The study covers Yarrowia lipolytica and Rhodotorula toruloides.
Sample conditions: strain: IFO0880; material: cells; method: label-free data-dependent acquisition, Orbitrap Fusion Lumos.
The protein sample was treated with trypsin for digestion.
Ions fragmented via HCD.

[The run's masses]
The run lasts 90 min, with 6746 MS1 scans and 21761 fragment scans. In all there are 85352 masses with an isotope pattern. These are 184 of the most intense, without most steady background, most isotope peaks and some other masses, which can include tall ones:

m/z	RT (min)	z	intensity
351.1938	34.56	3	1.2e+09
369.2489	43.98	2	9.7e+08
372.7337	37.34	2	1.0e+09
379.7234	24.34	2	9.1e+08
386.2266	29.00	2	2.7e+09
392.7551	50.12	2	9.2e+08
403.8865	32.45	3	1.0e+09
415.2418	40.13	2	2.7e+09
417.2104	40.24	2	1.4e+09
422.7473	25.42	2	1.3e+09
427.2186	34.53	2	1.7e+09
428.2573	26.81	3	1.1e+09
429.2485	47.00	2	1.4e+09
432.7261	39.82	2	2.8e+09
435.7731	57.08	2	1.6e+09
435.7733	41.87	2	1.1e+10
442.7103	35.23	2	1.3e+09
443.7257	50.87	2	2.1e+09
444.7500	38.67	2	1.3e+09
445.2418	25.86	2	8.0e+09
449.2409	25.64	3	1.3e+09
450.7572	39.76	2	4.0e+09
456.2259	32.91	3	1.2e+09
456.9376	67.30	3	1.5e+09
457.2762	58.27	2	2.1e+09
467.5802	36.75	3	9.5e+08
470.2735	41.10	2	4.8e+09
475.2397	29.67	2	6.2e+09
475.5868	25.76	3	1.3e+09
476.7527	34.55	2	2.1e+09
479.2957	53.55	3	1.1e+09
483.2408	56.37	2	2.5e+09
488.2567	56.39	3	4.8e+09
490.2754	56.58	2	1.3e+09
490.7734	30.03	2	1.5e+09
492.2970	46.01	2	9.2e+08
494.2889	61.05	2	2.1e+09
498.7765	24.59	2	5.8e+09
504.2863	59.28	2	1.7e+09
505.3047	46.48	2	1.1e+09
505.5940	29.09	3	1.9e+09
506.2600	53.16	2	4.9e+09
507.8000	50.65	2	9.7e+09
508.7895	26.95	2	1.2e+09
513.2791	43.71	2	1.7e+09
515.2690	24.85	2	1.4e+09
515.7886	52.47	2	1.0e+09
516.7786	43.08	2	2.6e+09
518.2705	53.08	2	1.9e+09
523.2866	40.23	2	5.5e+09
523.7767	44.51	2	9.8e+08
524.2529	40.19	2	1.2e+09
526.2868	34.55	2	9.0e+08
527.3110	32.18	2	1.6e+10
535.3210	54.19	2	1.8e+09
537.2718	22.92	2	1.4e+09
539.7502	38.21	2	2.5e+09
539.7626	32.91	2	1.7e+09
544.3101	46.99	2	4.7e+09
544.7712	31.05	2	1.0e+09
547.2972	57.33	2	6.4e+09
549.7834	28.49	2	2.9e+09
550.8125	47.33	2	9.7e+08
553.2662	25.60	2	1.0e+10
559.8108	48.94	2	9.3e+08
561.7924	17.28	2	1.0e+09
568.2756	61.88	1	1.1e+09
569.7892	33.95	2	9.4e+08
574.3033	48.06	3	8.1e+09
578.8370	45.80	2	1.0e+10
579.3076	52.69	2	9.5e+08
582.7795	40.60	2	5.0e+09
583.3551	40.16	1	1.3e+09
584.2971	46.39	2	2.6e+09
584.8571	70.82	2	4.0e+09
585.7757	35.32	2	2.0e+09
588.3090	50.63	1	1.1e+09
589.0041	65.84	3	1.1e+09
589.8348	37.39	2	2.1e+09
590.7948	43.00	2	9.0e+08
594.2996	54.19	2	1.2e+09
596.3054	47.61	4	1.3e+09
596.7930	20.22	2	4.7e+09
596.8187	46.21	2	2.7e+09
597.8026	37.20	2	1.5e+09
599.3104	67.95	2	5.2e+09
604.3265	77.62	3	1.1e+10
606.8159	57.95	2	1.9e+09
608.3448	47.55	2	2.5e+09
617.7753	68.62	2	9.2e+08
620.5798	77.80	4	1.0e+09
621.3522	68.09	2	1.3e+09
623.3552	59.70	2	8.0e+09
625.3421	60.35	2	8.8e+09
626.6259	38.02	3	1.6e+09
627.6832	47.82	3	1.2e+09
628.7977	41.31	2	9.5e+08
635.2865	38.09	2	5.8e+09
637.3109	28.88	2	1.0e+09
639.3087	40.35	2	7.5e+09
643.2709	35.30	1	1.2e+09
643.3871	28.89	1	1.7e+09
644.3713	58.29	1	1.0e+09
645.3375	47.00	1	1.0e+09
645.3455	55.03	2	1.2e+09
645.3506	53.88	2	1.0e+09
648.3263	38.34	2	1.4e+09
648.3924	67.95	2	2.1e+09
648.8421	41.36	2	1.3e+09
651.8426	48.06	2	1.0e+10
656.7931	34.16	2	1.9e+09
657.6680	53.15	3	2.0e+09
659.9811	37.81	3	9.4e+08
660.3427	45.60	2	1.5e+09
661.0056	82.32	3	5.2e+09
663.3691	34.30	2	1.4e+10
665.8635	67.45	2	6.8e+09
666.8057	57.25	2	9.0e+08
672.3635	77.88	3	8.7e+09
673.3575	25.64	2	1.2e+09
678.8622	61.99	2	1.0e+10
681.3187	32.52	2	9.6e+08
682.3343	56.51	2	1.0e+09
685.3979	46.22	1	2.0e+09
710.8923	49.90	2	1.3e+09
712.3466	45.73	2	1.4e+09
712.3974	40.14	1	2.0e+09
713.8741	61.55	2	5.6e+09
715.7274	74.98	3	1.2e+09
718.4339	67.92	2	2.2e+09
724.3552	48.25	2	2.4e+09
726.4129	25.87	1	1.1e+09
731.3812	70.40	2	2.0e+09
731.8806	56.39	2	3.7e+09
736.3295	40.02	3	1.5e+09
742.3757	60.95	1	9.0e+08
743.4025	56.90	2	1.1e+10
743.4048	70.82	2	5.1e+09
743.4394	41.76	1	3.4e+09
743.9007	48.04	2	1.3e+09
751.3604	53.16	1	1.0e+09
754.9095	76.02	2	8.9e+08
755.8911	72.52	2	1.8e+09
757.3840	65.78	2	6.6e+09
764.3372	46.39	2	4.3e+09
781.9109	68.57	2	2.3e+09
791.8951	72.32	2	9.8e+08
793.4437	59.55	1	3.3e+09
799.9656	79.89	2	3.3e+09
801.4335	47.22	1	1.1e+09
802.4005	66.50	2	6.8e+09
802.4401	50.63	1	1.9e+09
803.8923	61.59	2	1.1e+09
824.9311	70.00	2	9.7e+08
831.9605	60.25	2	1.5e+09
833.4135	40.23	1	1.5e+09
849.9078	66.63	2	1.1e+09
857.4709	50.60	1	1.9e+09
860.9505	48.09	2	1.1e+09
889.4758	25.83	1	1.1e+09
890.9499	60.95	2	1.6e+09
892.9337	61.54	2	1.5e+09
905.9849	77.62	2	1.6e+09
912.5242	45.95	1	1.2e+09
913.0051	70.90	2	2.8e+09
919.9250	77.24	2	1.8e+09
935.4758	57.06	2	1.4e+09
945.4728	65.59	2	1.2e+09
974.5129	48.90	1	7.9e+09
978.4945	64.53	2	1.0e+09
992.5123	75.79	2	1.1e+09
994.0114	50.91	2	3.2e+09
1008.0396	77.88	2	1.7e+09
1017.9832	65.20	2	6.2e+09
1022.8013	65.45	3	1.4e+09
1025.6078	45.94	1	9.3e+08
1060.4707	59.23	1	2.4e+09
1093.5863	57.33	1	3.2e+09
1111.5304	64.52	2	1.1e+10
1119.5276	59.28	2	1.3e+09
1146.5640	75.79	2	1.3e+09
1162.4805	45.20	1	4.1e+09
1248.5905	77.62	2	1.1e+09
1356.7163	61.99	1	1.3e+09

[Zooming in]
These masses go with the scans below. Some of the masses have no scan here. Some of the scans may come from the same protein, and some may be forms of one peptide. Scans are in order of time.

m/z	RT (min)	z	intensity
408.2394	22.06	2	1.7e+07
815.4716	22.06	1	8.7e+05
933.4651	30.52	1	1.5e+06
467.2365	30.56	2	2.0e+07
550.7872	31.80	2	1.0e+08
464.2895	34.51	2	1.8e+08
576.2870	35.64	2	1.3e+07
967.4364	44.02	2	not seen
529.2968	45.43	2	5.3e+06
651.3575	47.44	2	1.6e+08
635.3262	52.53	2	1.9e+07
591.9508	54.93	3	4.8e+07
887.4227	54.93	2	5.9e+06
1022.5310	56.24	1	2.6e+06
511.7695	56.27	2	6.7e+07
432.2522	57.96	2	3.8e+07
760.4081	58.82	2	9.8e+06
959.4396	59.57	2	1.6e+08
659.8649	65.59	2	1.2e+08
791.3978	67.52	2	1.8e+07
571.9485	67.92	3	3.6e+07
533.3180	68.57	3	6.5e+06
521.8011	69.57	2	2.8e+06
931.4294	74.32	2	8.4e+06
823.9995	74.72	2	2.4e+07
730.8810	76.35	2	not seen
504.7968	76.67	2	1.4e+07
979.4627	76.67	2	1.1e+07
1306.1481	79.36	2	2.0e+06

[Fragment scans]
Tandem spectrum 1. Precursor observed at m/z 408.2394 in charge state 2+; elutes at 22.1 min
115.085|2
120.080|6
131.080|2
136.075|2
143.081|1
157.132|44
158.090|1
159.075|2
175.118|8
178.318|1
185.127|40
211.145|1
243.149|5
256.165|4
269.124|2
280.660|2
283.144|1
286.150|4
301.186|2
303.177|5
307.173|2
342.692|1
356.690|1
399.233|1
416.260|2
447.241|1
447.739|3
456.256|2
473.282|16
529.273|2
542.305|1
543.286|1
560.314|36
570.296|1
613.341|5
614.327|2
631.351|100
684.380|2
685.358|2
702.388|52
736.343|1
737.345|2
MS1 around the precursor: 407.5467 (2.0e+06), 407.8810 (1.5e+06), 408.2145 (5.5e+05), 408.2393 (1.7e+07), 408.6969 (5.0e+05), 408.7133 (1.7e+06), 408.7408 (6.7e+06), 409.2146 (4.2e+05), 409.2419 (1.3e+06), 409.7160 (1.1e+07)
Interpreted peaks:
ion	m/z
y1+ +R	175.118
y2+ +Q	303.177
y3+ +I	416.260
y4+ +G	473.282
y5+ +S	560.314
y5++	280.660
y6+ +A	631.351
y7+ +A	702.388
b2+ +LA	185.127
b3+ +A	256.165
y1-NH3+	158.090
y2-NH3+	286.150
y4-NH3+	456.256
y5-H2O+	542.305
y5-NH3+	543.286
y6-H2O+	613.341
y6-NH3+	614.327
y6-H2O++	307.173
y7-H2O+	684.380
y7-NH3+	685.358
y7-H2O++	342.692
a2+	157.132
prec-H2O++	399.233
int AA-CO	115.085
int AS-CO	131.080
int AA	143.081
int AS	159.075
Sequence: LAASGIQR
Reliability: 99%
Protein: RHTO0S24e01596g1_1 (RHTO0S_24e01596g, A0A061BGW2)

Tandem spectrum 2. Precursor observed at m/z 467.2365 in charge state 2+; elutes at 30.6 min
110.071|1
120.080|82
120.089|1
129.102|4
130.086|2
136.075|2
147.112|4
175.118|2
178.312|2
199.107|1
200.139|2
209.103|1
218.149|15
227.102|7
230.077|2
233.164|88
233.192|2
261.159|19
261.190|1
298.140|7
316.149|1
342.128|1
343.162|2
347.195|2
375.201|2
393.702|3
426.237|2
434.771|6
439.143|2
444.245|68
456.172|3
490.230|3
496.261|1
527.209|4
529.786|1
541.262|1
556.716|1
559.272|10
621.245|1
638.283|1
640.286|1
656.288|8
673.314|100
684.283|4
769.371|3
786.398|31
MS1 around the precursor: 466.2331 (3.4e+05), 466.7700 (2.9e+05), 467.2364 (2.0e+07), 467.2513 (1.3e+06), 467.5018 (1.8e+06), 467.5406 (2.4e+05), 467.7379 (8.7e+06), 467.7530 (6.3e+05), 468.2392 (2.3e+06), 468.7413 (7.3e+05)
Interpreted peaks:
ion	m/z
y1+ +K	147.112
y2+ +A	218.149
y3+ +E	347.195
y4+ +P	444.245
y5+ +D	559.272
y6+ +N	673.314
y7+ +L	786.398
y7++	393.702
b2+ +FL	261.159
b3+ +N	375.201
b4+ +D	490.230
y1-H2O+	129.102
y1-NH3+	130.086
y2-H2O+	200.139
y4-H2O+	426.237
y5-H2O+	541.262
y6-NH3+	656.288
y7-NH3+	769.371
a2+	233.164
int PE-CO	199.107
int PE	227.102
int ND	230.077
int PEA	298.140
int DPE	342.128
int LND	343.162
int NDPE	456.172
immonium F	120.080
Sequence: FLNDPEAK
Reliability: 99%
Protein: D-lactate dehydratase (AAT19DRAFT_12381, A0A2T0AG24)

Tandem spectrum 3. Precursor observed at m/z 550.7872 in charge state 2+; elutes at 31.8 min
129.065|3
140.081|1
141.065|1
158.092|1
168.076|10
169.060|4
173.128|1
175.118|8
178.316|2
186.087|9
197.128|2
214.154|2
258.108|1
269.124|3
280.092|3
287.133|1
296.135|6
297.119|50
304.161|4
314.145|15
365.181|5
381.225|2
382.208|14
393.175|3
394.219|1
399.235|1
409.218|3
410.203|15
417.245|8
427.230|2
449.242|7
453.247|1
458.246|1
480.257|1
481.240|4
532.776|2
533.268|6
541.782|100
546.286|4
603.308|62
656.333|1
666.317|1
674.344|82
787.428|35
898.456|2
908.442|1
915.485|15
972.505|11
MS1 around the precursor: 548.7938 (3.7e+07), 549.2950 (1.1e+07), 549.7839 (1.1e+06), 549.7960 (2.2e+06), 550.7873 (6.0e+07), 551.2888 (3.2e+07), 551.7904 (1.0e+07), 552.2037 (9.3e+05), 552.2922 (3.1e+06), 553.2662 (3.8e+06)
Interpreted peaks:
ion	m/z
y1+ +R	175.118
y2+ +E	304.161
y3+ +L	417.245
y4+ +E	546.286
y5+ +G	603.308
y6+ +A	674.344
y7+ +I	787.428
y7++	394.219
y8+ +Q	915.485
y8++	458.246
y9+ +G	972.505
b2+ +QG	186.087
b3+ +Q	314.145
b4+ +I	427.230
y2-NH3+	287.133
y3-H2O+	399.235
y6-H2O+	656.333
y8-NH3+	898.456
y8-H2O++	449.242
b2-H2O+	168.076
b2-NH3+	169.060
b3-H2O+	296.135
b3-NH3+	297.119
b4-H2O+	409.218
b4-NH3+	410.203
b5-H2O+	480.257
b5-NH3+	481.240
b7-H2O+	666.317
b9-H2O+	908.442
a2+	158.092
prec-H2O++	541.782
int AG	129.065
int AGE	258.108
Sequence: QGQIAGELER
Reliability: 99%
Protein: Pre-mRNA-splicing factor RSE1 (FGENESH: predicted gene_7.187, A0A0K3CL64)

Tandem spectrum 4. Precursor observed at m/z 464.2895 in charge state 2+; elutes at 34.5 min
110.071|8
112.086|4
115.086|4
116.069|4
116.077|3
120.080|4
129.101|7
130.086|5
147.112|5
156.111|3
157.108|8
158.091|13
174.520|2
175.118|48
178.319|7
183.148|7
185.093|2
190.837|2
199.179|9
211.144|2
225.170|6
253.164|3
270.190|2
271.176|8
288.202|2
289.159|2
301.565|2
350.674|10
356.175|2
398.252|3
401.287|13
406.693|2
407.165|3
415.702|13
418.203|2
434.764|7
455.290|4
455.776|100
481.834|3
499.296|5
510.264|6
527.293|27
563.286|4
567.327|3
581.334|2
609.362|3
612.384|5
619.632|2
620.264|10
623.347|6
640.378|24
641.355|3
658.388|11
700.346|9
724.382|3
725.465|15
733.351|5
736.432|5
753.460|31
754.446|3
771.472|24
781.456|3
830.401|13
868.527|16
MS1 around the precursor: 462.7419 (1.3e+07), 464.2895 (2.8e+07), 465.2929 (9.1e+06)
Interpreted peaks:
ion	m/z
y1+ +R	175.118
y2+ +L	288.202
y3+ +L	401.287
y5+ +QE	658.388
y6+ +L	771.472
b2+ +RL	270.190
b3+ +Q	398.252
b4+ +E	527.293
b5+ +L	640.378
b6+ +L	753.460
y1-H2O+	157.108
y1-NH3+	158.091
y2-NH3+	271.176
y5-NH3+	641.355
y6-NH3+	754.446
b2-NH3+	253.164
b4-NH3+	510.264
b5-NH3+	623.347
b6-NH3+	736.432
a4+	499.296
a5+	612.384
a6+	725.465
prec-NH3++	455.776
immonium R-NH3	112.086
Sequence: RLQELLR
Reliability: 50%
Alternative assignments: RLQELIR, probability 30%
Protein: RHTO0S24e01596g1_1 (RHTO0S_24e01596g, A0A061BGW2)

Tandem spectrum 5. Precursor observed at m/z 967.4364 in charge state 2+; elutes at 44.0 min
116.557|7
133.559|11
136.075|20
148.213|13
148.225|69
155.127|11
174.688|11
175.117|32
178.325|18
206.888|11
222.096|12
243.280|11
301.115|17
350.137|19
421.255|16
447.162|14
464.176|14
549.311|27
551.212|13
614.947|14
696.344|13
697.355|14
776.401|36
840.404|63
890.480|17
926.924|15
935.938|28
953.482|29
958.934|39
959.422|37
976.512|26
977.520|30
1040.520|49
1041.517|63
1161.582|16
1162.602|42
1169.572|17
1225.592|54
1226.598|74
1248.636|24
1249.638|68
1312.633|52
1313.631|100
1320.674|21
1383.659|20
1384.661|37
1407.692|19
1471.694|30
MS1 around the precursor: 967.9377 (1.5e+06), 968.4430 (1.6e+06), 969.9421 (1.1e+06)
Interpreted peaks:
ion	m/z
y1+ +R	175.117
y3+ +FV	421.255
y5+ +GA	549.311
y6+ +M[Oxidation]	696.344
y8+ +GS	840.404
y9+ +L	953.482
y10+ +S	1040.520
y12+ +GQ	1225.592
y13+ +S	1312.633
y14+ +A	1383.659
b3+ +YGE	350.137
b4+ +N	464.176
b5+ +S	551.212
y8-CH4SO+	776.401
y10-CH4SO+	976.512
y13-CH4SO+	1248.636
prec-NH3++	958.934
int GEN	301.115
immonium Y	136.075
y10-CH4SO+ iso1	977.520
y10+ iso1	1041.517
y12+ iso1	1226.598
Sequence: YGENSASGQSLGSM[Oxidation]GAFVR
Reliability: 65%
Alternative assignments: YGENSASGQSLGSM[Oxidation]GGFIR, probability 30%
Protein: RHTO0S24e01596g1_1 (RHTO0S_24e01596g, A0A061BGW2), if the peptide is right

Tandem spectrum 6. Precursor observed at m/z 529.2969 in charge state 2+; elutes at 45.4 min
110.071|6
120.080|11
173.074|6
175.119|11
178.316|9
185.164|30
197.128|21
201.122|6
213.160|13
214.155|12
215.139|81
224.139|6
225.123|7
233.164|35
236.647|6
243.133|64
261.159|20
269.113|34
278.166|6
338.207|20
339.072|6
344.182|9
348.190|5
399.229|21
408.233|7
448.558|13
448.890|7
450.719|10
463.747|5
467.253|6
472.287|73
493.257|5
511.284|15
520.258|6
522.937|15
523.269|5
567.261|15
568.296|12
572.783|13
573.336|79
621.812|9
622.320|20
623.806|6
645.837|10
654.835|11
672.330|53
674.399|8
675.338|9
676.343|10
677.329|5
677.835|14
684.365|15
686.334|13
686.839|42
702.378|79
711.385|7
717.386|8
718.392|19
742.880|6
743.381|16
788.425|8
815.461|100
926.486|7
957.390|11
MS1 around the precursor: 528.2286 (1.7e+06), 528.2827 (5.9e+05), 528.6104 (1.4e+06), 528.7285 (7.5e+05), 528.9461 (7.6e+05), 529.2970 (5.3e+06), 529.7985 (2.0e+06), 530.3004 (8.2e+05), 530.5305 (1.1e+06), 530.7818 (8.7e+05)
Interpreted peaks:
ion	m/z
y1+ +R	175.119
y4+ +PVT	472.287
y4++	236.647
y5+ +T	573.336
y6+ +E	702.378
y7+ +L	815.461
y7++	408.233
b2+ +EI	243.133
y5-H2O++	278.166
y6-H2O+	684.365
y7-H2O++	399.229
b2-H2O+	225.123
b3-H2O+	338.207
b4-H2O+	467.253
b5-H2O+	568.296
a2+	215.139
int PV	197.128
int VT	201.122
int LET	344.182
Sequence: EILETPVTR
Reliability: 99%
Protein: Phosducin domain-containing protein (FGENESH: predicted gene_3.556, A0A0K3C942)

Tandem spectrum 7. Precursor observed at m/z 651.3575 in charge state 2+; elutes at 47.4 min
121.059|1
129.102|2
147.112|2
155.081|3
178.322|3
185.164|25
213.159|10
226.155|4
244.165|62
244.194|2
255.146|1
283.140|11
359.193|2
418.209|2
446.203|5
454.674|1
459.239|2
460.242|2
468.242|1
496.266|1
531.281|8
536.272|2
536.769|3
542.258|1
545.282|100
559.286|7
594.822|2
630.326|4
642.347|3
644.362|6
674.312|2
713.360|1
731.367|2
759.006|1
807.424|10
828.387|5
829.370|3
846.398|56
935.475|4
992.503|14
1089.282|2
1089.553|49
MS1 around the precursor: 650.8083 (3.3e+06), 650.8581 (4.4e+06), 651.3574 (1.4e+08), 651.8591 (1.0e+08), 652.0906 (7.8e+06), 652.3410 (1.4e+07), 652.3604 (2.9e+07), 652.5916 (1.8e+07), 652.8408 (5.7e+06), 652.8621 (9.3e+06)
Interpreted peaks:
ion	m/z
y1+ +K	147.112
y2+ +P	244.165
y3+ +D	359.193
y4+ +T	460.242
y5+ +A	531.281
y6+ +L	644.362
y7+ +Y	807.424
y8+ +Q	935.475
y8++	468.242
y9+ +G	992.503
y10+ +P	1089.553
y10++	545.282
y11++ +V	594.822
b2+ +IV	213.159
y1-H2O+	129.102
y2-H2O+	226.155
y8-H2O++	459.239
y10-H2O++	536.272
y10-NH3++	536.769
a2+	185.164
prec-H2O++	642.347
int PG	155.081
int PGQ	283.140
int PGQY	446.203
int PGQYL	559.286
int PGQYLA	630.326
Sequence: IVPGQYLATDPK
Reliability: 99%
Protein: Pre-mRNA-splicing factor RSE1 (FGENESH: predicted gene_7.187, A0A0K3CL64)

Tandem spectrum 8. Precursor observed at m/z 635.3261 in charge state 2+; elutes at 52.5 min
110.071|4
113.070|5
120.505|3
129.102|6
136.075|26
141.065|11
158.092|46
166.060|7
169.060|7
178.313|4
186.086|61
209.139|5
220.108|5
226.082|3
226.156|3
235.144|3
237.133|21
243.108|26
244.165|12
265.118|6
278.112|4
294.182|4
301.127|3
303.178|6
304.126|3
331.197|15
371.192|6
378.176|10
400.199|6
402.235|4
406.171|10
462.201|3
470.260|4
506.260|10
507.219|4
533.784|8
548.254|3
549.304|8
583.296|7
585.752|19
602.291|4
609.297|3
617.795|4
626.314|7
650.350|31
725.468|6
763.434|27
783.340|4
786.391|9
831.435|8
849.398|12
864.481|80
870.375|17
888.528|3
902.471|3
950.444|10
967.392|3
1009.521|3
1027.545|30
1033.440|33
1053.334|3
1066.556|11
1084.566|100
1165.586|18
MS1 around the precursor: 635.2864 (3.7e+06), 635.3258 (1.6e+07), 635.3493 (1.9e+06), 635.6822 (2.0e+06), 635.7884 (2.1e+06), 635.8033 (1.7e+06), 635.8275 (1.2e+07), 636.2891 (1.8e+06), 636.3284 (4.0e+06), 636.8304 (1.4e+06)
Interpreted peaks:
ion	m/z
y2+ +PK	244.165
y3+ +S	331.197
y4+ +A	402.235
y5+ +F	549.304
y6+ +T	650.350
y7+ +I	763.434
y8+ +T	864.481
y9+ +Y	1027.545
y10+ +G	1084.566
b2+ +NA	186.086
b3+ +G	243.108
b4+ +Y	406.171
b5+ +T	507.219
y1-H2O+	129.102
y2-H2O+	226.156
y10-H2O+	1066.556
y10-H2O++	533.784
b2-NH3+	169.060
b3-NH3+	226.082
b6-H2O+	602.291
a2+	158.092
a4+	378.176
int YT	265.118
immonium Y	136.075
Sequence: NAGYTITFASPK
Reliability: 99%
Protein: D-lactate dehydratase (AAT19DRAFT_12381, A0A2T0AG24)
Likely co-fragmented peptide: VHYSSMFDAGR/2 at m/z 635.29, with b2+ 237.133, y3+ 303.178, b3+ 400.199, y7+ 783.340, y8+ 870.375, b8+ 967.392, y9+ 1033.440

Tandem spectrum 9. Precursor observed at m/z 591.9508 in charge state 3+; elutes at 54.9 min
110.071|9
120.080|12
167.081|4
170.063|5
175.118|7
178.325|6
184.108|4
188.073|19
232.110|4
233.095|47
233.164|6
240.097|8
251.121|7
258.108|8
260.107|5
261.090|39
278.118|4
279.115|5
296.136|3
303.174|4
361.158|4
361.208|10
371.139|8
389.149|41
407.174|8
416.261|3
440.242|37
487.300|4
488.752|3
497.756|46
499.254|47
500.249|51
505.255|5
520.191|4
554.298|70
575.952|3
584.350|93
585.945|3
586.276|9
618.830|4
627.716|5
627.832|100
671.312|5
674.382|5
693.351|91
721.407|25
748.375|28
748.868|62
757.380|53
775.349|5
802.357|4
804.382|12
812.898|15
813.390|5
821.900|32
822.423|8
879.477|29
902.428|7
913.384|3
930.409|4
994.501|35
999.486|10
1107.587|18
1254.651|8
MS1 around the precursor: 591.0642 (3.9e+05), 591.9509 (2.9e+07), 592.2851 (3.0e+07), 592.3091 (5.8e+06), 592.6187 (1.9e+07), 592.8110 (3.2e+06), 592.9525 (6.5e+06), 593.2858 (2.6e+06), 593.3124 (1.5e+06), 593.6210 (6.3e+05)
Interpreted peaks:
ion	m/z
y1+ +R	175.118
y2+ +Q	303.174
y3+ +L	416.261
y4+ +A	487.300
y5+ +P	584.350
y6+ +H	721.407
y6++	361.208
y8+ +GT	879.477
y8++	440.242
y9+ +D	994.501
y9++	497.756
y10+ +L	1107.587
y10++	554.298
y11+ +F	1254.651
y11++	627.832
y12++ +M	693.351
y13++ +Q	757.380
y13+++	505.255
y14++ +E	821.900
b2+ +ME	261.090
b3+ +Q	389.149
b4+ +M	520.191
y9-H2O++	488.752
y11-H2O++	618.830
y13-H2O++	748.375
y13-NH3++	748.868
y14-H2O++	812.898
y14-NH3++	813.390
b3-H2O+	371.139
a2+	233.095
prec-H2O+++	585.945
prec-NH3+++	586.276
int QM-CO	232.110
int EQ-H2O	240.097
int MF-CO	251.121
int EQ	258.108
int QM	260.107
int MF	279.115
int GTH	296.136
int QMF	407.174
immonium H	110.071
immonium F	120.080
Sequence: MEQMFLDGTHPALQR
Reliability: 99%
Protein: Phosducin domain-containing protein (FGENESH: predicted gene_3.556, A0A0K3C942)

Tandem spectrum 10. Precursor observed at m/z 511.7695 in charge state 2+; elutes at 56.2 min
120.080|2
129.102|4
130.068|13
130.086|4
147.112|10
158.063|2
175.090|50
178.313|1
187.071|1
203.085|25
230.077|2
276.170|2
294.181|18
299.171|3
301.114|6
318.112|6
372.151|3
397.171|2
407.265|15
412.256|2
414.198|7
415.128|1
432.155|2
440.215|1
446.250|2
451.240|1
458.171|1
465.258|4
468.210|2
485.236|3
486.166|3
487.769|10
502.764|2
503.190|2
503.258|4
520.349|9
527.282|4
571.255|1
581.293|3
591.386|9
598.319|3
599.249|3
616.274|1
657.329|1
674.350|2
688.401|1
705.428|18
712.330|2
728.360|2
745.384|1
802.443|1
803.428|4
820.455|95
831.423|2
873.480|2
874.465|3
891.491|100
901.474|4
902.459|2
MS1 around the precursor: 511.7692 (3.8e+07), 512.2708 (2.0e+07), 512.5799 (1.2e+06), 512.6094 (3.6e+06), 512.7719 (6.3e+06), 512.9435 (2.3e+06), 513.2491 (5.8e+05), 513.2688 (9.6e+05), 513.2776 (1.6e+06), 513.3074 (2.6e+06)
Interpreted peaks:
ion	m/z
y1+ +K	147.112
y2+ +F	294.181
y3+ +L	407.265
y4+ +L	520.349
y5+ +A	591.386
y6+ +N	705.428
y7+ +D	820.455
y8+ +A	891.491
y8++	446.250
b2+ +MA	203.085
b3+ +D	318.112
b4+ +N	432.155
b5+ +A	503.190
b6+ +L	616.274
y1-H2O+	129.102
y1-NH3+	130.086
y2-H2O+	276.170
y6-NH3+	688.401
y7-H2O+	802.443
y7-NH3+	803.428
y8-H2O+	873.480
y8-NH3+	874.465
b4-NH3+	415.128
b5-NH3+	486.166
b6-NH3+	599.249
b7-NH3+	712.330
a2+	175.090
prec-H2O++	502.764
prec-NH3++	503.258
int AD	187.071
int DN	230.077
int NAL	299.171
int ADN	301.114
int ADNA	372.151
int NALL	412.256
int DNAL	414.198
immonium F	120.080
Sequence: MADNALLFK
Reliability: 99%
Protein: RHTO0S03e08306g1_1 (RHTO0S_03e08306g, A0A061AL95)

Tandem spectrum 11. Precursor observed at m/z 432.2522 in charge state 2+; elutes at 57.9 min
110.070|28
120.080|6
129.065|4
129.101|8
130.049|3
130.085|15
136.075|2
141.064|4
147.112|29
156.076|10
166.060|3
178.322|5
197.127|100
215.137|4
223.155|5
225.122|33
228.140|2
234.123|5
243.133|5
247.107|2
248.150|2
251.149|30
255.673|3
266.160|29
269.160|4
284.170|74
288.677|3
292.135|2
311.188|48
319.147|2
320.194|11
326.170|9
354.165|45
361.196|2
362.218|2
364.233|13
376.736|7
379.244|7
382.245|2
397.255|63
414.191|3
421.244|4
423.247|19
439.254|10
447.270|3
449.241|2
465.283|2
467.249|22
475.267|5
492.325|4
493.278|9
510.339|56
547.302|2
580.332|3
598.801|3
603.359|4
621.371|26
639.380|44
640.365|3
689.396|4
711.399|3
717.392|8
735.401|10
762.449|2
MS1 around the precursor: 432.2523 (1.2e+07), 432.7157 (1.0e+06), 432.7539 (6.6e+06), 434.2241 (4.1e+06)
Interpreted peaks:
ion	m/z
y1+ +K	147.112
y2+ +H	284.170
y3+ +L	397.255
y4+ +L	510.339
y4++	255.673
y5+ +E	639.380
y5++	320.194
y6++ +L	376.736
b2+ +[Gln->pyro-Glu]-QL	225.122
b3+ +E	354.165
b4+ +L	467.249
b5+ +L	580.332
b6+ +H	717.392
y1-H2O+	129.101
y1-NH3+	130.085
y2-H2O+	266.160
y3-H2O+	379.244
y4-H2O+	492.325
y5-H2O+	621.371
y5-H2O++	311.188
b4-H2O+	449.241
a2+	197.127
a3+	326.170
a4+	439.254
a6+	689.396
prec-H2O++	423.247
int LE-CO	215.137
int LH-CO	223.155
int LE	243.133
int LH	251.149
int LLH	364.233
int ELLH	493.278
immonium H	110.070
Sequence: [Gln->pyro-Glu]-QLELLHK
Reliability: 99%
Protein: Pre-mRNA-splicing factor RSE1 (FGENESH: predicted gene_7.187, A0A0K3CL64)

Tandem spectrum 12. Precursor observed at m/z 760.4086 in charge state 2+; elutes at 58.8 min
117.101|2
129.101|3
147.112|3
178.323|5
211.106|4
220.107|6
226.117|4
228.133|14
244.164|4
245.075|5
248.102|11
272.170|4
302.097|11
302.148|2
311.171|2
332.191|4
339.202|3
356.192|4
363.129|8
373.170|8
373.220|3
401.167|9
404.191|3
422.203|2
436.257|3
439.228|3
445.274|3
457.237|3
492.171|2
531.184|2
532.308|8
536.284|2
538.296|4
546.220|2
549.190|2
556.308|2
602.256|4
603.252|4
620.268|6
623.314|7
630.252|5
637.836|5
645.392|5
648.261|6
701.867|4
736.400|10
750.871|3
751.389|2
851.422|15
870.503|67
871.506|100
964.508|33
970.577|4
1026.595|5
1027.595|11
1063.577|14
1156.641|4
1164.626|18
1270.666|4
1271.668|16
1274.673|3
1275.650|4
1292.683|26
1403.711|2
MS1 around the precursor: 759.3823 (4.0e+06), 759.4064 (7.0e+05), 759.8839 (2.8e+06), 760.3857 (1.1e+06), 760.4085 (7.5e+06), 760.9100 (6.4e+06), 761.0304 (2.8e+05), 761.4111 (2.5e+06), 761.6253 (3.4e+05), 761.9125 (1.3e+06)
Interpreted peaks:
ion	m/z
y2+ +PR	272.170
y3+ +T	373.220
y4+ +Y	536.284
y5+ +S	623.314
y6+ +L	736.400
y7+ +D	851.422
y8+ +I	964.508
y9+ +V	1063.577
y10+ +T	1164.626
y11+ +Q	1292.683
b2+ +VQ	228.133
b3+ +Q	356.192
b4+ +T	457.237
b5+ +V	556.308
y11-H2O+	1274.673
y11-NH3+	1275.650
y11-H2O++	637.836
y12-NH3+	1403.711
y12-H2O++	701.867
b2-NH3+	211.106
b4-H2O+	439.228
b5-H2O+	538.296
Sequence: VQQTVIDLSYTPR
Reliability: 99%
Protein: Pre-mRNA-splicing factor RSE1 (FGENESH: predicted gene_7.187, A0A0K3CL64)

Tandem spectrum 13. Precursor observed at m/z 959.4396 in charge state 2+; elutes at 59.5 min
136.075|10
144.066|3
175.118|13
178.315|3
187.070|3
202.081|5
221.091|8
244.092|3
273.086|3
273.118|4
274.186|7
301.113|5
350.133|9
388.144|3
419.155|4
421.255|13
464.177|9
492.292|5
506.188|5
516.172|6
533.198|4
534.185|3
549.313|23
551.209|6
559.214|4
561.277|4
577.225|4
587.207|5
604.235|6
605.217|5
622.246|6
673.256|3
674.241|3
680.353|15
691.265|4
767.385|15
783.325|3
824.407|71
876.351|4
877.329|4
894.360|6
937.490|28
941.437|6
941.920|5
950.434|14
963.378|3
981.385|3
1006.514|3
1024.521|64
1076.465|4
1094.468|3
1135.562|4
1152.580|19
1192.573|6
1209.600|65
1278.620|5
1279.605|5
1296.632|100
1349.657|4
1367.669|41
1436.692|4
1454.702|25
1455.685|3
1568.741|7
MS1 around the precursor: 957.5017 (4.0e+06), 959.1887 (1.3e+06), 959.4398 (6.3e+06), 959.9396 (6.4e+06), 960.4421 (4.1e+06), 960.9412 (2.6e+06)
Interpreted peaks:
ion	m/z
y1+ +R	175.118
y2+ +V	274.186
y3+ +F	421.255
y4+ +A	492.292
y5+ +G	549.313
y6+ +M	680.353
y7+ +S	767.385
y8+ +G	824.407
y9+ +L	937.490
y10+ +S	1024.521
y11+ +Q	1152.580
y12+ +G	1209.600
y13+ +S	1296.632
y14+ +A	1367.669
y15+ +S	1454.702
y16+ +N	1568.741
b2+ +YG	221.091
b3+ +E	350.133
b4+ +N	464.177
b5+ +S	551.209
b6+ +A	622.246
b9+ +SGQ	894.360
b10+ +S	981.385
b11+ +L	1094.468
y10-H2O+	1006.514
y11-NH3+	1135.562
y12-NH3+	1192.573
y13-H2O+	1278.620
y13-NH3+	1279.605
y14-H2O+	1349.657
y15-H2O+	1436.692
b5-H2O+	533.198
b5-NH3+	534.185
b6-H2O+	604.235
b6-NH3+	605.217
b7-H2O+	691.265
b9-H2O+	876.351
b9-NH3+	877.329
b10-H2O+	963.378
b11-H2O+	1076.465
prec-H2O++	950.434
int GE	187.070
int NS	202.081
int EN	244.092
int NSA	273.118
int GEN	301.113
int GENS	388.144
immonium Y	136.075
Sequence: YGENSASGQSLGSMGAFVR
Reliability: 99%
Protein: RHTO0S24e01596g1_1 (RHTO0S_24e01596g, A0A061BGW2)

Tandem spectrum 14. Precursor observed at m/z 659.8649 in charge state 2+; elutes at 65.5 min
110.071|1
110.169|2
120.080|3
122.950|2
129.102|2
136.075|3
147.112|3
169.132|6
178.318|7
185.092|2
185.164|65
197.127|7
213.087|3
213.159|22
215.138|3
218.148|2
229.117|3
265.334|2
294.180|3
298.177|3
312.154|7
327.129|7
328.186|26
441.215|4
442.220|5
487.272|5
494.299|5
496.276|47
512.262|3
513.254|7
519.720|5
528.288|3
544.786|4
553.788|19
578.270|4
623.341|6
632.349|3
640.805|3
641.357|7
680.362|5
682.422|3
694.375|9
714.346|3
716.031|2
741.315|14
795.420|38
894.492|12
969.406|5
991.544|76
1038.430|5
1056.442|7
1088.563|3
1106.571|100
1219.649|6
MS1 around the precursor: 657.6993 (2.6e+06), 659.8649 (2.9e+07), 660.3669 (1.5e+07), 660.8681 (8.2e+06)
Interpreted peaks:
ion	m/z
y1+ +K	147.112
y2+ +F	294.180
y4+ +TV	494.299
y5+ +E	623.341
y6+ +A	694.375
y7+ +T	795.420
y8+ +V	894.492
y9+ +P	991.544
y9++	496.276
y10+ +D	1106.571
y10++	553.788
y11+ +I	1219.649
b2+ +VI	213.159
b3+ +D	328.186
y1-H2O+	129.102
y9-H2O++	487.272
y10-H2O+	1088.563
y10-H2O++	544.786
a2+	185.164
int PV-CO	169.132
int DP-CO	185.092
int PV	197.127
int DP	213.087
int ID	229.117
int PVT	298.177
int DPV	312.154
immonium F	120.080
Sequence: VIDPVTAETVFK
Reliability: 99%
Protein: Pre-mRNA-splicing factor RSE1 (FGENESH: predicted gene_7.187, A0A0K3CL64)

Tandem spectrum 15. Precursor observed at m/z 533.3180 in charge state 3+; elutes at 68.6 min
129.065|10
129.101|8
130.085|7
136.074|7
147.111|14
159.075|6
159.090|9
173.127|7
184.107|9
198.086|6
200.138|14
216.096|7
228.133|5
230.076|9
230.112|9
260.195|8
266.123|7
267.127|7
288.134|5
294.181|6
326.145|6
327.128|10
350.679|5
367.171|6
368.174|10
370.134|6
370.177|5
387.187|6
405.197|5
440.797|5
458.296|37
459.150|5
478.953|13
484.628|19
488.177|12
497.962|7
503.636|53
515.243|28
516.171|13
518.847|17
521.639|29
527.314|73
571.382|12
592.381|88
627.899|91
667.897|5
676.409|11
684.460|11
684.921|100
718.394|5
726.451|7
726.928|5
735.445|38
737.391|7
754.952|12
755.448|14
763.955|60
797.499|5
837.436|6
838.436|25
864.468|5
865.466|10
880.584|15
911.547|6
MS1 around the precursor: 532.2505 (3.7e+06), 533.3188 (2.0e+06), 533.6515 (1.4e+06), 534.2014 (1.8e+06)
Interpreted peaks:
ion	m/z
y1+ +K	147.111
y2+ +L	260.195
y4+ +PT	458.296
y5+ +L	571.382
y6+ +L	684.460
y8+ +PV	880.584
y8++	440.797
y9++ +R	518.847
y10++ +F	592.381
y11++ +A	627.899
y12++ +N	684.921
y13++ +T	735.445
y14++ +G	763.955
b2+ +AG	129.065
b3+ +T	230.112
y1-H2O+	129.101
y1-NH3+	130.085
y12-NH3++	676.409
y13-NH3++	726.928
y14-H2O++	754.952
y14-NH3++	755.448
b4-H2O+	326.145
b4-NH3+	327.128
b7-H2O++	350.679
prec-H2O+++	527.314
int GT	159.075
int TN-H2O	198.086
int TN	216.096
Sequence: AGTNAFRPVLLPTLK
Reliability: 99%
Protein: RHTO0S24e01596g1_1 (RHTO0S_24e01596g, A0A061BGW2)

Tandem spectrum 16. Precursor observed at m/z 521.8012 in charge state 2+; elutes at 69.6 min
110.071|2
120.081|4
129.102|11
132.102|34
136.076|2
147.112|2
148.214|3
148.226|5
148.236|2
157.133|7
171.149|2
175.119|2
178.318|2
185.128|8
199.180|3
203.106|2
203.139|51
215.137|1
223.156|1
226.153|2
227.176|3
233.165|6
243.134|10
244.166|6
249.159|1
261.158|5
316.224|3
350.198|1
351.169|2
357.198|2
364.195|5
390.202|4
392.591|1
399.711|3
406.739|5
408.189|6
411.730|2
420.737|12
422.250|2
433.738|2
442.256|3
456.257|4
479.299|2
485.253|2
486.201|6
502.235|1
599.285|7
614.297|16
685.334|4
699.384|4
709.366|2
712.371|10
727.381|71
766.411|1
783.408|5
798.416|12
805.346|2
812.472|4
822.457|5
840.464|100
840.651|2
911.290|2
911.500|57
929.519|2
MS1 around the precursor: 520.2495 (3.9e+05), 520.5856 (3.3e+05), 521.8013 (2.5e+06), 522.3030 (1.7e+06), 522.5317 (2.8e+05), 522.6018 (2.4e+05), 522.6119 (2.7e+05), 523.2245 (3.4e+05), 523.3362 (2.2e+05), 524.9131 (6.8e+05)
Interpreted peaks:
ion	m/z
y1+ +L	132.102
y2+ +A	203.139
y3+ +L	316.224
b2+ +KP	226.153
b3+ +M	357.198
b5+ +GA	485.253
b5++	243.134
b6+ +E	614.297
b7+ +I	727.381
b7++	364.195
b8+ +L	840.464
b8++	420.737
b9+ +A	911.500
b9++	456.257
y2-H2O+	185.128
b7-H2O+	709.366
b8-H2O+	822.457
b8-H2O++	411.730
a7+	699.384
a8+	812.472
int IL-CO	199.180
int IL	227.176
int PMGAE	486.201
int PMGAEI	599.285
Sequence: KPMGAEILAL
Reliability: 99%
Protein: Pre-mRNA-splicing factor RSE1 (FGENESH: predicted gene_7.187, A0A0K3CL64)

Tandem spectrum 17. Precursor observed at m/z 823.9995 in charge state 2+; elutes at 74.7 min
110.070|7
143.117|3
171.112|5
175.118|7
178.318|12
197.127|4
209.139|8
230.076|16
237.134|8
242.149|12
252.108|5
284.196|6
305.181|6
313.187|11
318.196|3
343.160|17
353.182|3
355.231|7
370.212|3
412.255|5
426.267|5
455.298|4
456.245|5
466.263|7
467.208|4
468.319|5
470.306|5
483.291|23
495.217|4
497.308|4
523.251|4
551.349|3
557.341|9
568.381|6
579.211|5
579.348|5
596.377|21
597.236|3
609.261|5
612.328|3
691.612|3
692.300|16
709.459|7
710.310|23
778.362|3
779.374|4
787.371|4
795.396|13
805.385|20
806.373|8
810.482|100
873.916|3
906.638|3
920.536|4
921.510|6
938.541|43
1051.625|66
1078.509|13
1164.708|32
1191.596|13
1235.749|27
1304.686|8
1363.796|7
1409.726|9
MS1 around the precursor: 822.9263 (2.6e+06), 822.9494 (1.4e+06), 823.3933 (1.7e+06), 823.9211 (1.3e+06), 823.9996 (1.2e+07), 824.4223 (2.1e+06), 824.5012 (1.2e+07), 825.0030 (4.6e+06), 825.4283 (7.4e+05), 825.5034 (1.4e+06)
Interpreted peaks:
ion	m/z
y1+ +R	175.118
y4+ +PVV	470.306
y5+ +S	557.341
y8+ +PGV	810.482
y9+ +Q	938.541
y10+ +I	1051.625
y11+ +I	1164.708
y12+ +A	1235.749
y13+ +Q	1363.796
b2+ +AV	171.112
b3+ +L	284.196
b4+ +Q	412.255
b5+ +A	483.291
b6+ +I	596.377
b7+ +I	709.459
y9-H2O+	920.536
y9-NH3+	921.510
b5-NH3+	466.263
b6-NH3+	579.348
a2+	143.117
a5+	455.298
a6+	568.381
int PV	197.127
int LQ	242.149
int LQA	313.187
int IIQ	355.231
int LQAI	426.267
Sequence: AVLQAIIQPGVSPVVR
Reliability: 99%
Protein: RHTO0S24e01596g1_1 (RHTO0S_24e01596g, A0A061BGW2)

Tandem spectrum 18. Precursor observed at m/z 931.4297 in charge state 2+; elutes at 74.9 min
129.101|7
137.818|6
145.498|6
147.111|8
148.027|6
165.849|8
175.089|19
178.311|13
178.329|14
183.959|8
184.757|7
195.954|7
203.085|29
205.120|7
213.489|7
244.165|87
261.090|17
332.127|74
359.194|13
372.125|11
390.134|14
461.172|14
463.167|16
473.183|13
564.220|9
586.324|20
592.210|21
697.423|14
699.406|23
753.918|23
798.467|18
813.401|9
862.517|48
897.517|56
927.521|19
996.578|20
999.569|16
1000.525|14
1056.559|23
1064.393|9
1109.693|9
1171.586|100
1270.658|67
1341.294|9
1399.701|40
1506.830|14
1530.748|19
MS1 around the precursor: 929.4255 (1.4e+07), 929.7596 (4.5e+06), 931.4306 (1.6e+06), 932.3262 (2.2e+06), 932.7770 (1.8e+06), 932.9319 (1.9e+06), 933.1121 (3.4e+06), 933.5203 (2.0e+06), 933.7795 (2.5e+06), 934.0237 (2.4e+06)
Interpreted peaks:
ion	m/z
y1+ +K	147.111
y2+ +P	244.165
y3+ +D	359.194
y5+ +NL	586.324
y6+ +L	699.406
y7+ +V	798.467
y8+ +E	927.521
y9+ +E	1056.559
y10+ +D	1171.586
y11+ +V	1270.658
y12+ +E	1399.701
y13+ +M	1530.748
b2+ +MA	203.085
b3+ +E	332.127
b4+ +M	463.167
b5+ +E	592.210
b9+	1064.393
y1-H2O+	129.101
a2+	175.089
a5+	564.220
int EM	261.090
int EME-H2O	372.125
int EME	390.134
int AEME	461.172
Sequence: MAEMEVDEEVLNLDPK
Reliability: 99%
Protein: Pre-mRNA-splicing factor RSE1 (FGENESH: predicted gene_7.187, A0A0K3CL64)

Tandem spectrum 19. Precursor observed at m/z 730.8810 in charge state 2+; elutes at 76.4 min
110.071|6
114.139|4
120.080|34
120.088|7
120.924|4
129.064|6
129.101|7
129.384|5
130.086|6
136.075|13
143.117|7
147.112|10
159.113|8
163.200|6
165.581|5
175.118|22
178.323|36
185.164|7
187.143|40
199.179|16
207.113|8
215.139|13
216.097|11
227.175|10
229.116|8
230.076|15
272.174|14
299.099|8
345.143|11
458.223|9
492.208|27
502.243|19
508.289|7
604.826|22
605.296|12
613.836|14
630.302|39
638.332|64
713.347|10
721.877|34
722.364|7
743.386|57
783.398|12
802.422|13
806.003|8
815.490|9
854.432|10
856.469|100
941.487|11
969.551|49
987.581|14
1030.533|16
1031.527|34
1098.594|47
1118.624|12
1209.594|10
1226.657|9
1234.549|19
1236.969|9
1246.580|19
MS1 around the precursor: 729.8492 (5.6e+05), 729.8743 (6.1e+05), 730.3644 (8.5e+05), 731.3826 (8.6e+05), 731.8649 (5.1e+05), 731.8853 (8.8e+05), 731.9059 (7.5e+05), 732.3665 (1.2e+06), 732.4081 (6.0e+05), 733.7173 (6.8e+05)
Interpreted peaks:
ion	m/z
y1+ +R	175.118
y3+ +C[Nethylmaleimide]V	502.243
y4+ +Q	630.302
y5+ +L	743.386
y6+ +L	856.469
y7+ +I	969.551
y8+ +E	1098.594
y9+ +Q	1226.657
y9++	613.836
b4+	492.208
b5+ +I	605.296
y9-H2O++	604.826
a2+	207.113
prec-H2O++	721.877
prec-NH3++	722.364
int IL-CO	199.179
int SQ	216.097
int IL	227.175
int SQE	345.143
int SQEI	458.223
immonium F	120.080
Sequence: FSQEILLQC[Nethylmaleimide]VR
Reliability: 99%
Protein: Phosducin domain-containing protein (FGENESH: predicted gene_3.556, A0A0K3C942)

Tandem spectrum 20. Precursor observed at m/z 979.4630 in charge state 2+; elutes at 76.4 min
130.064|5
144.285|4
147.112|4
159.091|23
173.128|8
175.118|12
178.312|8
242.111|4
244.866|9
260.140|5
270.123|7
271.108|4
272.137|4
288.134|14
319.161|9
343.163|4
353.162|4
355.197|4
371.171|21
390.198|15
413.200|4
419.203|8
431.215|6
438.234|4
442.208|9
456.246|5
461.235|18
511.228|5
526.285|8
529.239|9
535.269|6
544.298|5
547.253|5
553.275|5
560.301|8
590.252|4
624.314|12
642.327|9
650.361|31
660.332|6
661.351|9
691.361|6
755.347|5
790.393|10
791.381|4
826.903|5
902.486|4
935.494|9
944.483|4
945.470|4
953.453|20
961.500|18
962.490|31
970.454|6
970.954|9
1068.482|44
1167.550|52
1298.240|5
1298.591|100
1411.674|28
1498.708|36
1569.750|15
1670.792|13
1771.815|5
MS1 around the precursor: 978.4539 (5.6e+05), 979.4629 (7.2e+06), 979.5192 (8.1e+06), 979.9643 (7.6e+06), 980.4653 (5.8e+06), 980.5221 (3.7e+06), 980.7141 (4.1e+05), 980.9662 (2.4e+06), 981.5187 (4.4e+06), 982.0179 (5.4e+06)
Interpreted peaks:
ion	m/z
y1+ +K	147.112
y3+ +GD	319.161
y4+ +A	390.198
y5+ +A	461.235
y6+ +V	560.301
y7+ +T	661.351
y8+ +E	790.393
y9+ +Y	953.453
y10+ +D	1068.482
y11+ +V	1167.550
y12+ +M	1298.591
y13+ +I	1411.674
y14+ +S	1498.708
y15+ +A	1569.750
y16+ +T	1670.792
b2+ +WT	288.134
b5+ +TAS	547.253
b6+ +I	660.332
b7+ +M	791.381
b2-H2O+	270.123
b3-H2O+	371.171
b4-H2O+	442.208
b5-H2O+	529.239
b6-H2O+	642.327
a2+	260.140
prec-H2O++	970.454
prec-NH3++	970.954
immonium W	159.091
Sequence: WTTASIMVDYETVAAGDK
Reliability: 99%
Protein: Pre-mRNA-splicing factor RSE1 (FGENESH: predicted gene_7.187, A0A0K3CL64)

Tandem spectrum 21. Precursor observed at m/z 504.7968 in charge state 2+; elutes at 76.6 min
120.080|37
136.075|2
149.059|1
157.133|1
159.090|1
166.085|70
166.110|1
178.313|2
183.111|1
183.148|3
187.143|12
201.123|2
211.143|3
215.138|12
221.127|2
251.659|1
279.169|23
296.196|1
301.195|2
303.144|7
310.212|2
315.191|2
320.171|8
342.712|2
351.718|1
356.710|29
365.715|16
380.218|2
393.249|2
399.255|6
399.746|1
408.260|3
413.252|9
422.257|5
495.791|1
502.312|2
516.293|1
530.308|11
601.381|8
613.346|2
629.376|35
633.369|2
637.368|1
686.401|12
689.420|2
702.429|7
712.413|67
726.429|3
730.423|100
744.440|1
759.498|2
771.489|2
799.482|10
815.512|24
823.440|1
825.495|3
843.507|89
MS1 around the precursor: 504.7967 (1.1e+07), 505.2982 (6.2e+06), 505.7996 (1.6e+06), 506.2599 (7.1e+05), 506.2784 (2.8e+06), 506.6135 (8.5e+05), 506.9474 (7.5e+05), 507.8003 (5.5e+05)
Interpreted peaks:
ion	m/z
y1+ +F	166.085
y2+ +L	279.169
y3+ +T	380.218
y6+ +PIV	689.420
b2+ +YR	320.171
b4+ +PI	530.308
b5+ +V	629.376
b5++	315.191
b6+ +T	730.423
b6++	365.715
b7+ +L	843.507
b7++	422.257
b2-NH3+	303.144
b6-H2O+	712.413
b6-H2O++	356.710
b7-H2O+	825.495
b7-H2O++	413.252
a4+	502.312
a5+	601.381
a6+	702.429
a7+	815.512
prec-H2O++	495.791
int VT-H2O	183.111
int PI-CO	183.148
int TL-CO	187.143
int VT	201.123
int PI	211.143
int TL	215.138
int PIV	310.212
immonium F	120.080
immonium Y	136.075
Sequence: YRPIVTLF
Reliability: 98%
Protein: RHTO0S24e01596g1_1 (RHTO0S_24e01596g, A0A061BGW2)

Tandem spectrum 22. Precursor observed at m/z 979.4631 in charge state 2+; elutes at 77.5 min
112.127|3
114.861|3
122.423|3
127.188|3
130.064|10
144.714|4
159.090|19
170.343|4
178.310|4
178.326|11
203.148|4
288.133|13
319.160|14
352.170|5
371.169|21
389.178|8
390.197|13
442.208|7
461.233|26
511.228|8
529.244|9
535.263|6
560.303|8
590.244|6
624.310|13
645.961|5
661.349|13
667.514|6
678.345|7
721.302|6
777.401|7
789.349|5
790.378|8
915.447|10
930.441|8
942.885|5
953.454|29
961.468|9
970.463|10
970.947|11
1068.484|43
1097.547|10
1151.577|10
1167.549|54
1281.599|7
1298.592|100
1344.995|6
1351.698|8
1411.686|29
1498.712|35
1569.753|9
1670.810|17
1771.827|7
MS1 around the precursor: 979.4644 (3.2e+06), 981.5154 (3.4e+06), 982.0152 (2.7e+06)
The same precursor as scan 20. Recurring here: scan 20's y9+, y10+, y11+, y12+, y13+, y14+, y15+ and y16+.
Interpreted peaks:
ion	m/z
y3+ +GDK	319.160
y4+ +A	390.197
y5+ +A	461.233
y6+ +V	560.303
y7+ +T	661.349
y9+ +YE	953.454
y10+ +D	1068.484
y11+ +V	1167.549
y12+ +M	1298.592
y13+ +I	1411.686
y14+ +S	1498.712
y15+ +A	1569.753
y16+ +T	1670.810
y17+ +T	1771.827
b2+ +WT	288.133
b3+ +T	389.178
b3-H2O+	371.169
b4-H2O+	442.208
b5-H2O+	529.244
prec-H2O++	970.463
prec-NH3++	970.947
immonium W	159.090
Sequence: WTTASIMVDYETVAAGDK
Reliability: 99%
Protein: Pre-mRNA-splicing factor RSE1 (FGENESH: predicted gene_7.187, A0A0K3CL64)

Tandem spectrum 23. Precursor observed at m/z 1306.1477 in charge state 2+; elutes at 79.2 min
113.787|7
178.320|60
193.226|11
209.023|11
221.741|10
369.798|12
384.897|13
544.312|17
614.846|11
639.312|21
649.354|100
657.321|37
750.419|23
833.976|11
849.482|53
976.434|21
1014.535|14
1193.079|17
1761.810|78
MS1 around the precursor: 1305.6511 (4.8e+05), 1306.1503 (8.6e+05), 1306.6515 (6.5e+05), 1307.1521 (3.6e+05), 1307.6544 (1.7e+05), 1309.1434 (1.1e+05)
Interpreted peaks:
ion	m/z
y8+	976.434
y16+	1761.810
y23++	1193.079
b9+	750.419
b10+ +V	849.482
Sequence: GPAPSVGALVPAGQTPSFPDEVTEMR selected as M+1
Reliability: 60%
Protein: RHTO0S24e01596g1_1 (RHTO0S_24e01596g, A0A061BGW2), if the peptide is right

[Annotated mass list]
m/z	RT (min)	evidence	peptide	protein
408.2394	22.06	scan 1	LAASGIQR	RHTO0S24e01596g1_1 (A0A061BGW2)
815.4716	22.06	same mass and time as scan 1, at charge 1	LAASGIQR	RHTO0S24e01596g1_1 (A0A061BGW2)
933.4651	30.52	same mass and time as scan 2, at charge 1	FLNDPEAK	D-lactate dehydratase (A0A2T0AG24)
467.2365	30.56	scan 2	FLNDPEAK	D-lactate dehydratase (A0A2T0AG24)
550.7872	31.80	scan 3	QGQIAGELER	Pre-mRNA-splicing factor RSE1 (A0A0K3CL64)
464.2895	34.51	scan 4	RLQELLR (I or L uncertain)	RHTO0S24e01596g1_1 (A0A061BGW2)
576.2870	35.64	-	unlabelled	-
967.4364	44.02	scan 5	YGENSASGQSLGSM[Oxidation]GAFVR (uncertain)	RHTO0S24e01596g1_1 (A0A061BGW2), if the peptide is right
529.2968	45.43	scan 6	EILETPVTR	Phosducin domain-containing protein (A0A0K3C942)
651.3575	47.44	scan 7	IVPGQYLATDPK	Pre-mRNA-splicing factor RSE1 (A0A0K3CL64)
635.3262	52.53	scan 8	NAGYTITFASPK	D-lactate dehydratase (A0A2T0AG24)
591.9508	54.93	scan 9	MEQMFLDGTHPALQR	Phosducin domain-containing protein (A0A0K3C942)
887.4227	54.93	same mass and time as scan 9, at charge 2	MEQMFLDGTHPALQR	Phosducin domain-containing protein (A0A0K3C942)
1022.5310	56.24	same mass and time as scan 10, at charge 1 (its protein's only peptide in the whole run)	MADNALLFK	RHTO0S03e08306g1_1 (A0A061AL95) (rests on one peptide)
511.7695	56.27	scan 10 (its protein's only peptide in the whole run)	MADNALLFK	RHTO0S03e08306g1_1 (A0A061AL95) (rests on one peptide)
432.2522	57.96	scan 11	[Gln->pyro-Glu]-QLELLHK	Pre-mRNA-splicing factor RSE1 (A0A0K3CL64)
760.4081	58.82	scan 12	VQQTVIDLSYTPR	Pre-mRNA-splicing factor RSE1 (A0A0K3CL64)
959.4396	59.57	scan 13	YGENSASGQSLGSMGAFVR	RHTO0S24e01596g1_1 (A0A061BGW2)
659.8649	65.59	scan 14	VIDPVTAETVFK	Pre-mRNA-splicing factor RSE1 (A0A0K3CL64)
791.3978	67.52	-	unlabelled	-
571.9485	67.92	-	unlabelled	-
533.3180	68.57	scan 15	AGTNAFRPVLLPTLK	RHTO0S24e01596g1_1 (A0A061BGW2)
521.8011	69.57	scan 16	KPMGAEILAL	Pre-mRNA-splicing factor RSE1 (A0A0K3CL64)
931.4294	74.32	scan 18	MAEMEVDEEVLNLDPK	Pre-mRNA-splicing factor RSE1 (A0A0K3CL64)
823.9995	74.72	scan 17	AVLQAIIQPGVSPVVR	RHTO0S24e01596g1_1 (A0A061BGW2)
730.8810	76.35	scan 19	FSQEILLQC[Nethylmaleimide]VR	Phosducin domain-containing protein (A0A0K3C942)
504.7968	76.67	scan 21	YRPIVTLF	RHTO0S24e01596g1_1 (A0A061BGW2)
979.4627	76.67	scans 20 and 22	WTTASIMVDYETVAAGDK	Pre-mRNA-splicing factor RSE1 (A0A0K3CL64)
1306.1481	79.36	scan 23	GPAPSVGALVPAGQTPSFPDEVTEMR selected as M+1 (uncertain)	RHTO0S24e01596g1_1 (A0A061BGW2), if the peptide is right

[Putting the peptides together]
- Scans 1, 4, 13, 15, 17 and 21: 6 peptides of RHTO0S24e01596g1_1 (RHTO0S_24e01596g, A0A061BGW2). These scans cover residues 147-154, 640-647, 1487-1502, 1881-1914 and 2088-2094 of its 2101 residues. Scans 5 and 23 may belong here too.
- Scans 2 and 8: 2 peptides of D-lactate dehydratase (AAT19DRAFT_12381, A0A2T0AG24). These scans cover residues 39-50 and 73-80 of its 231 residues.
- Scans 3, 7, 11, 12, 14, 16, 18, 20 and 22: 8 peptides of Pre-mRNA-splicing factor RSE1 (FGENESH: predicted gene_7.187, A0A0K3CL64). These scans cover residues 117-128, 597-606, 784-796, 831-846, 864-875, 932-938, 1028-1045 and 1186-1195 of its 1212 residues.
- Scans 6, 9 and 19: 3 peptides of Phosducin domain-containing protein (FGENESH: predicted gene_3.556, A0A0K3C942). These scans cover residues 1-15, 1229-1239 and 1520-1528 of its 1559 residues.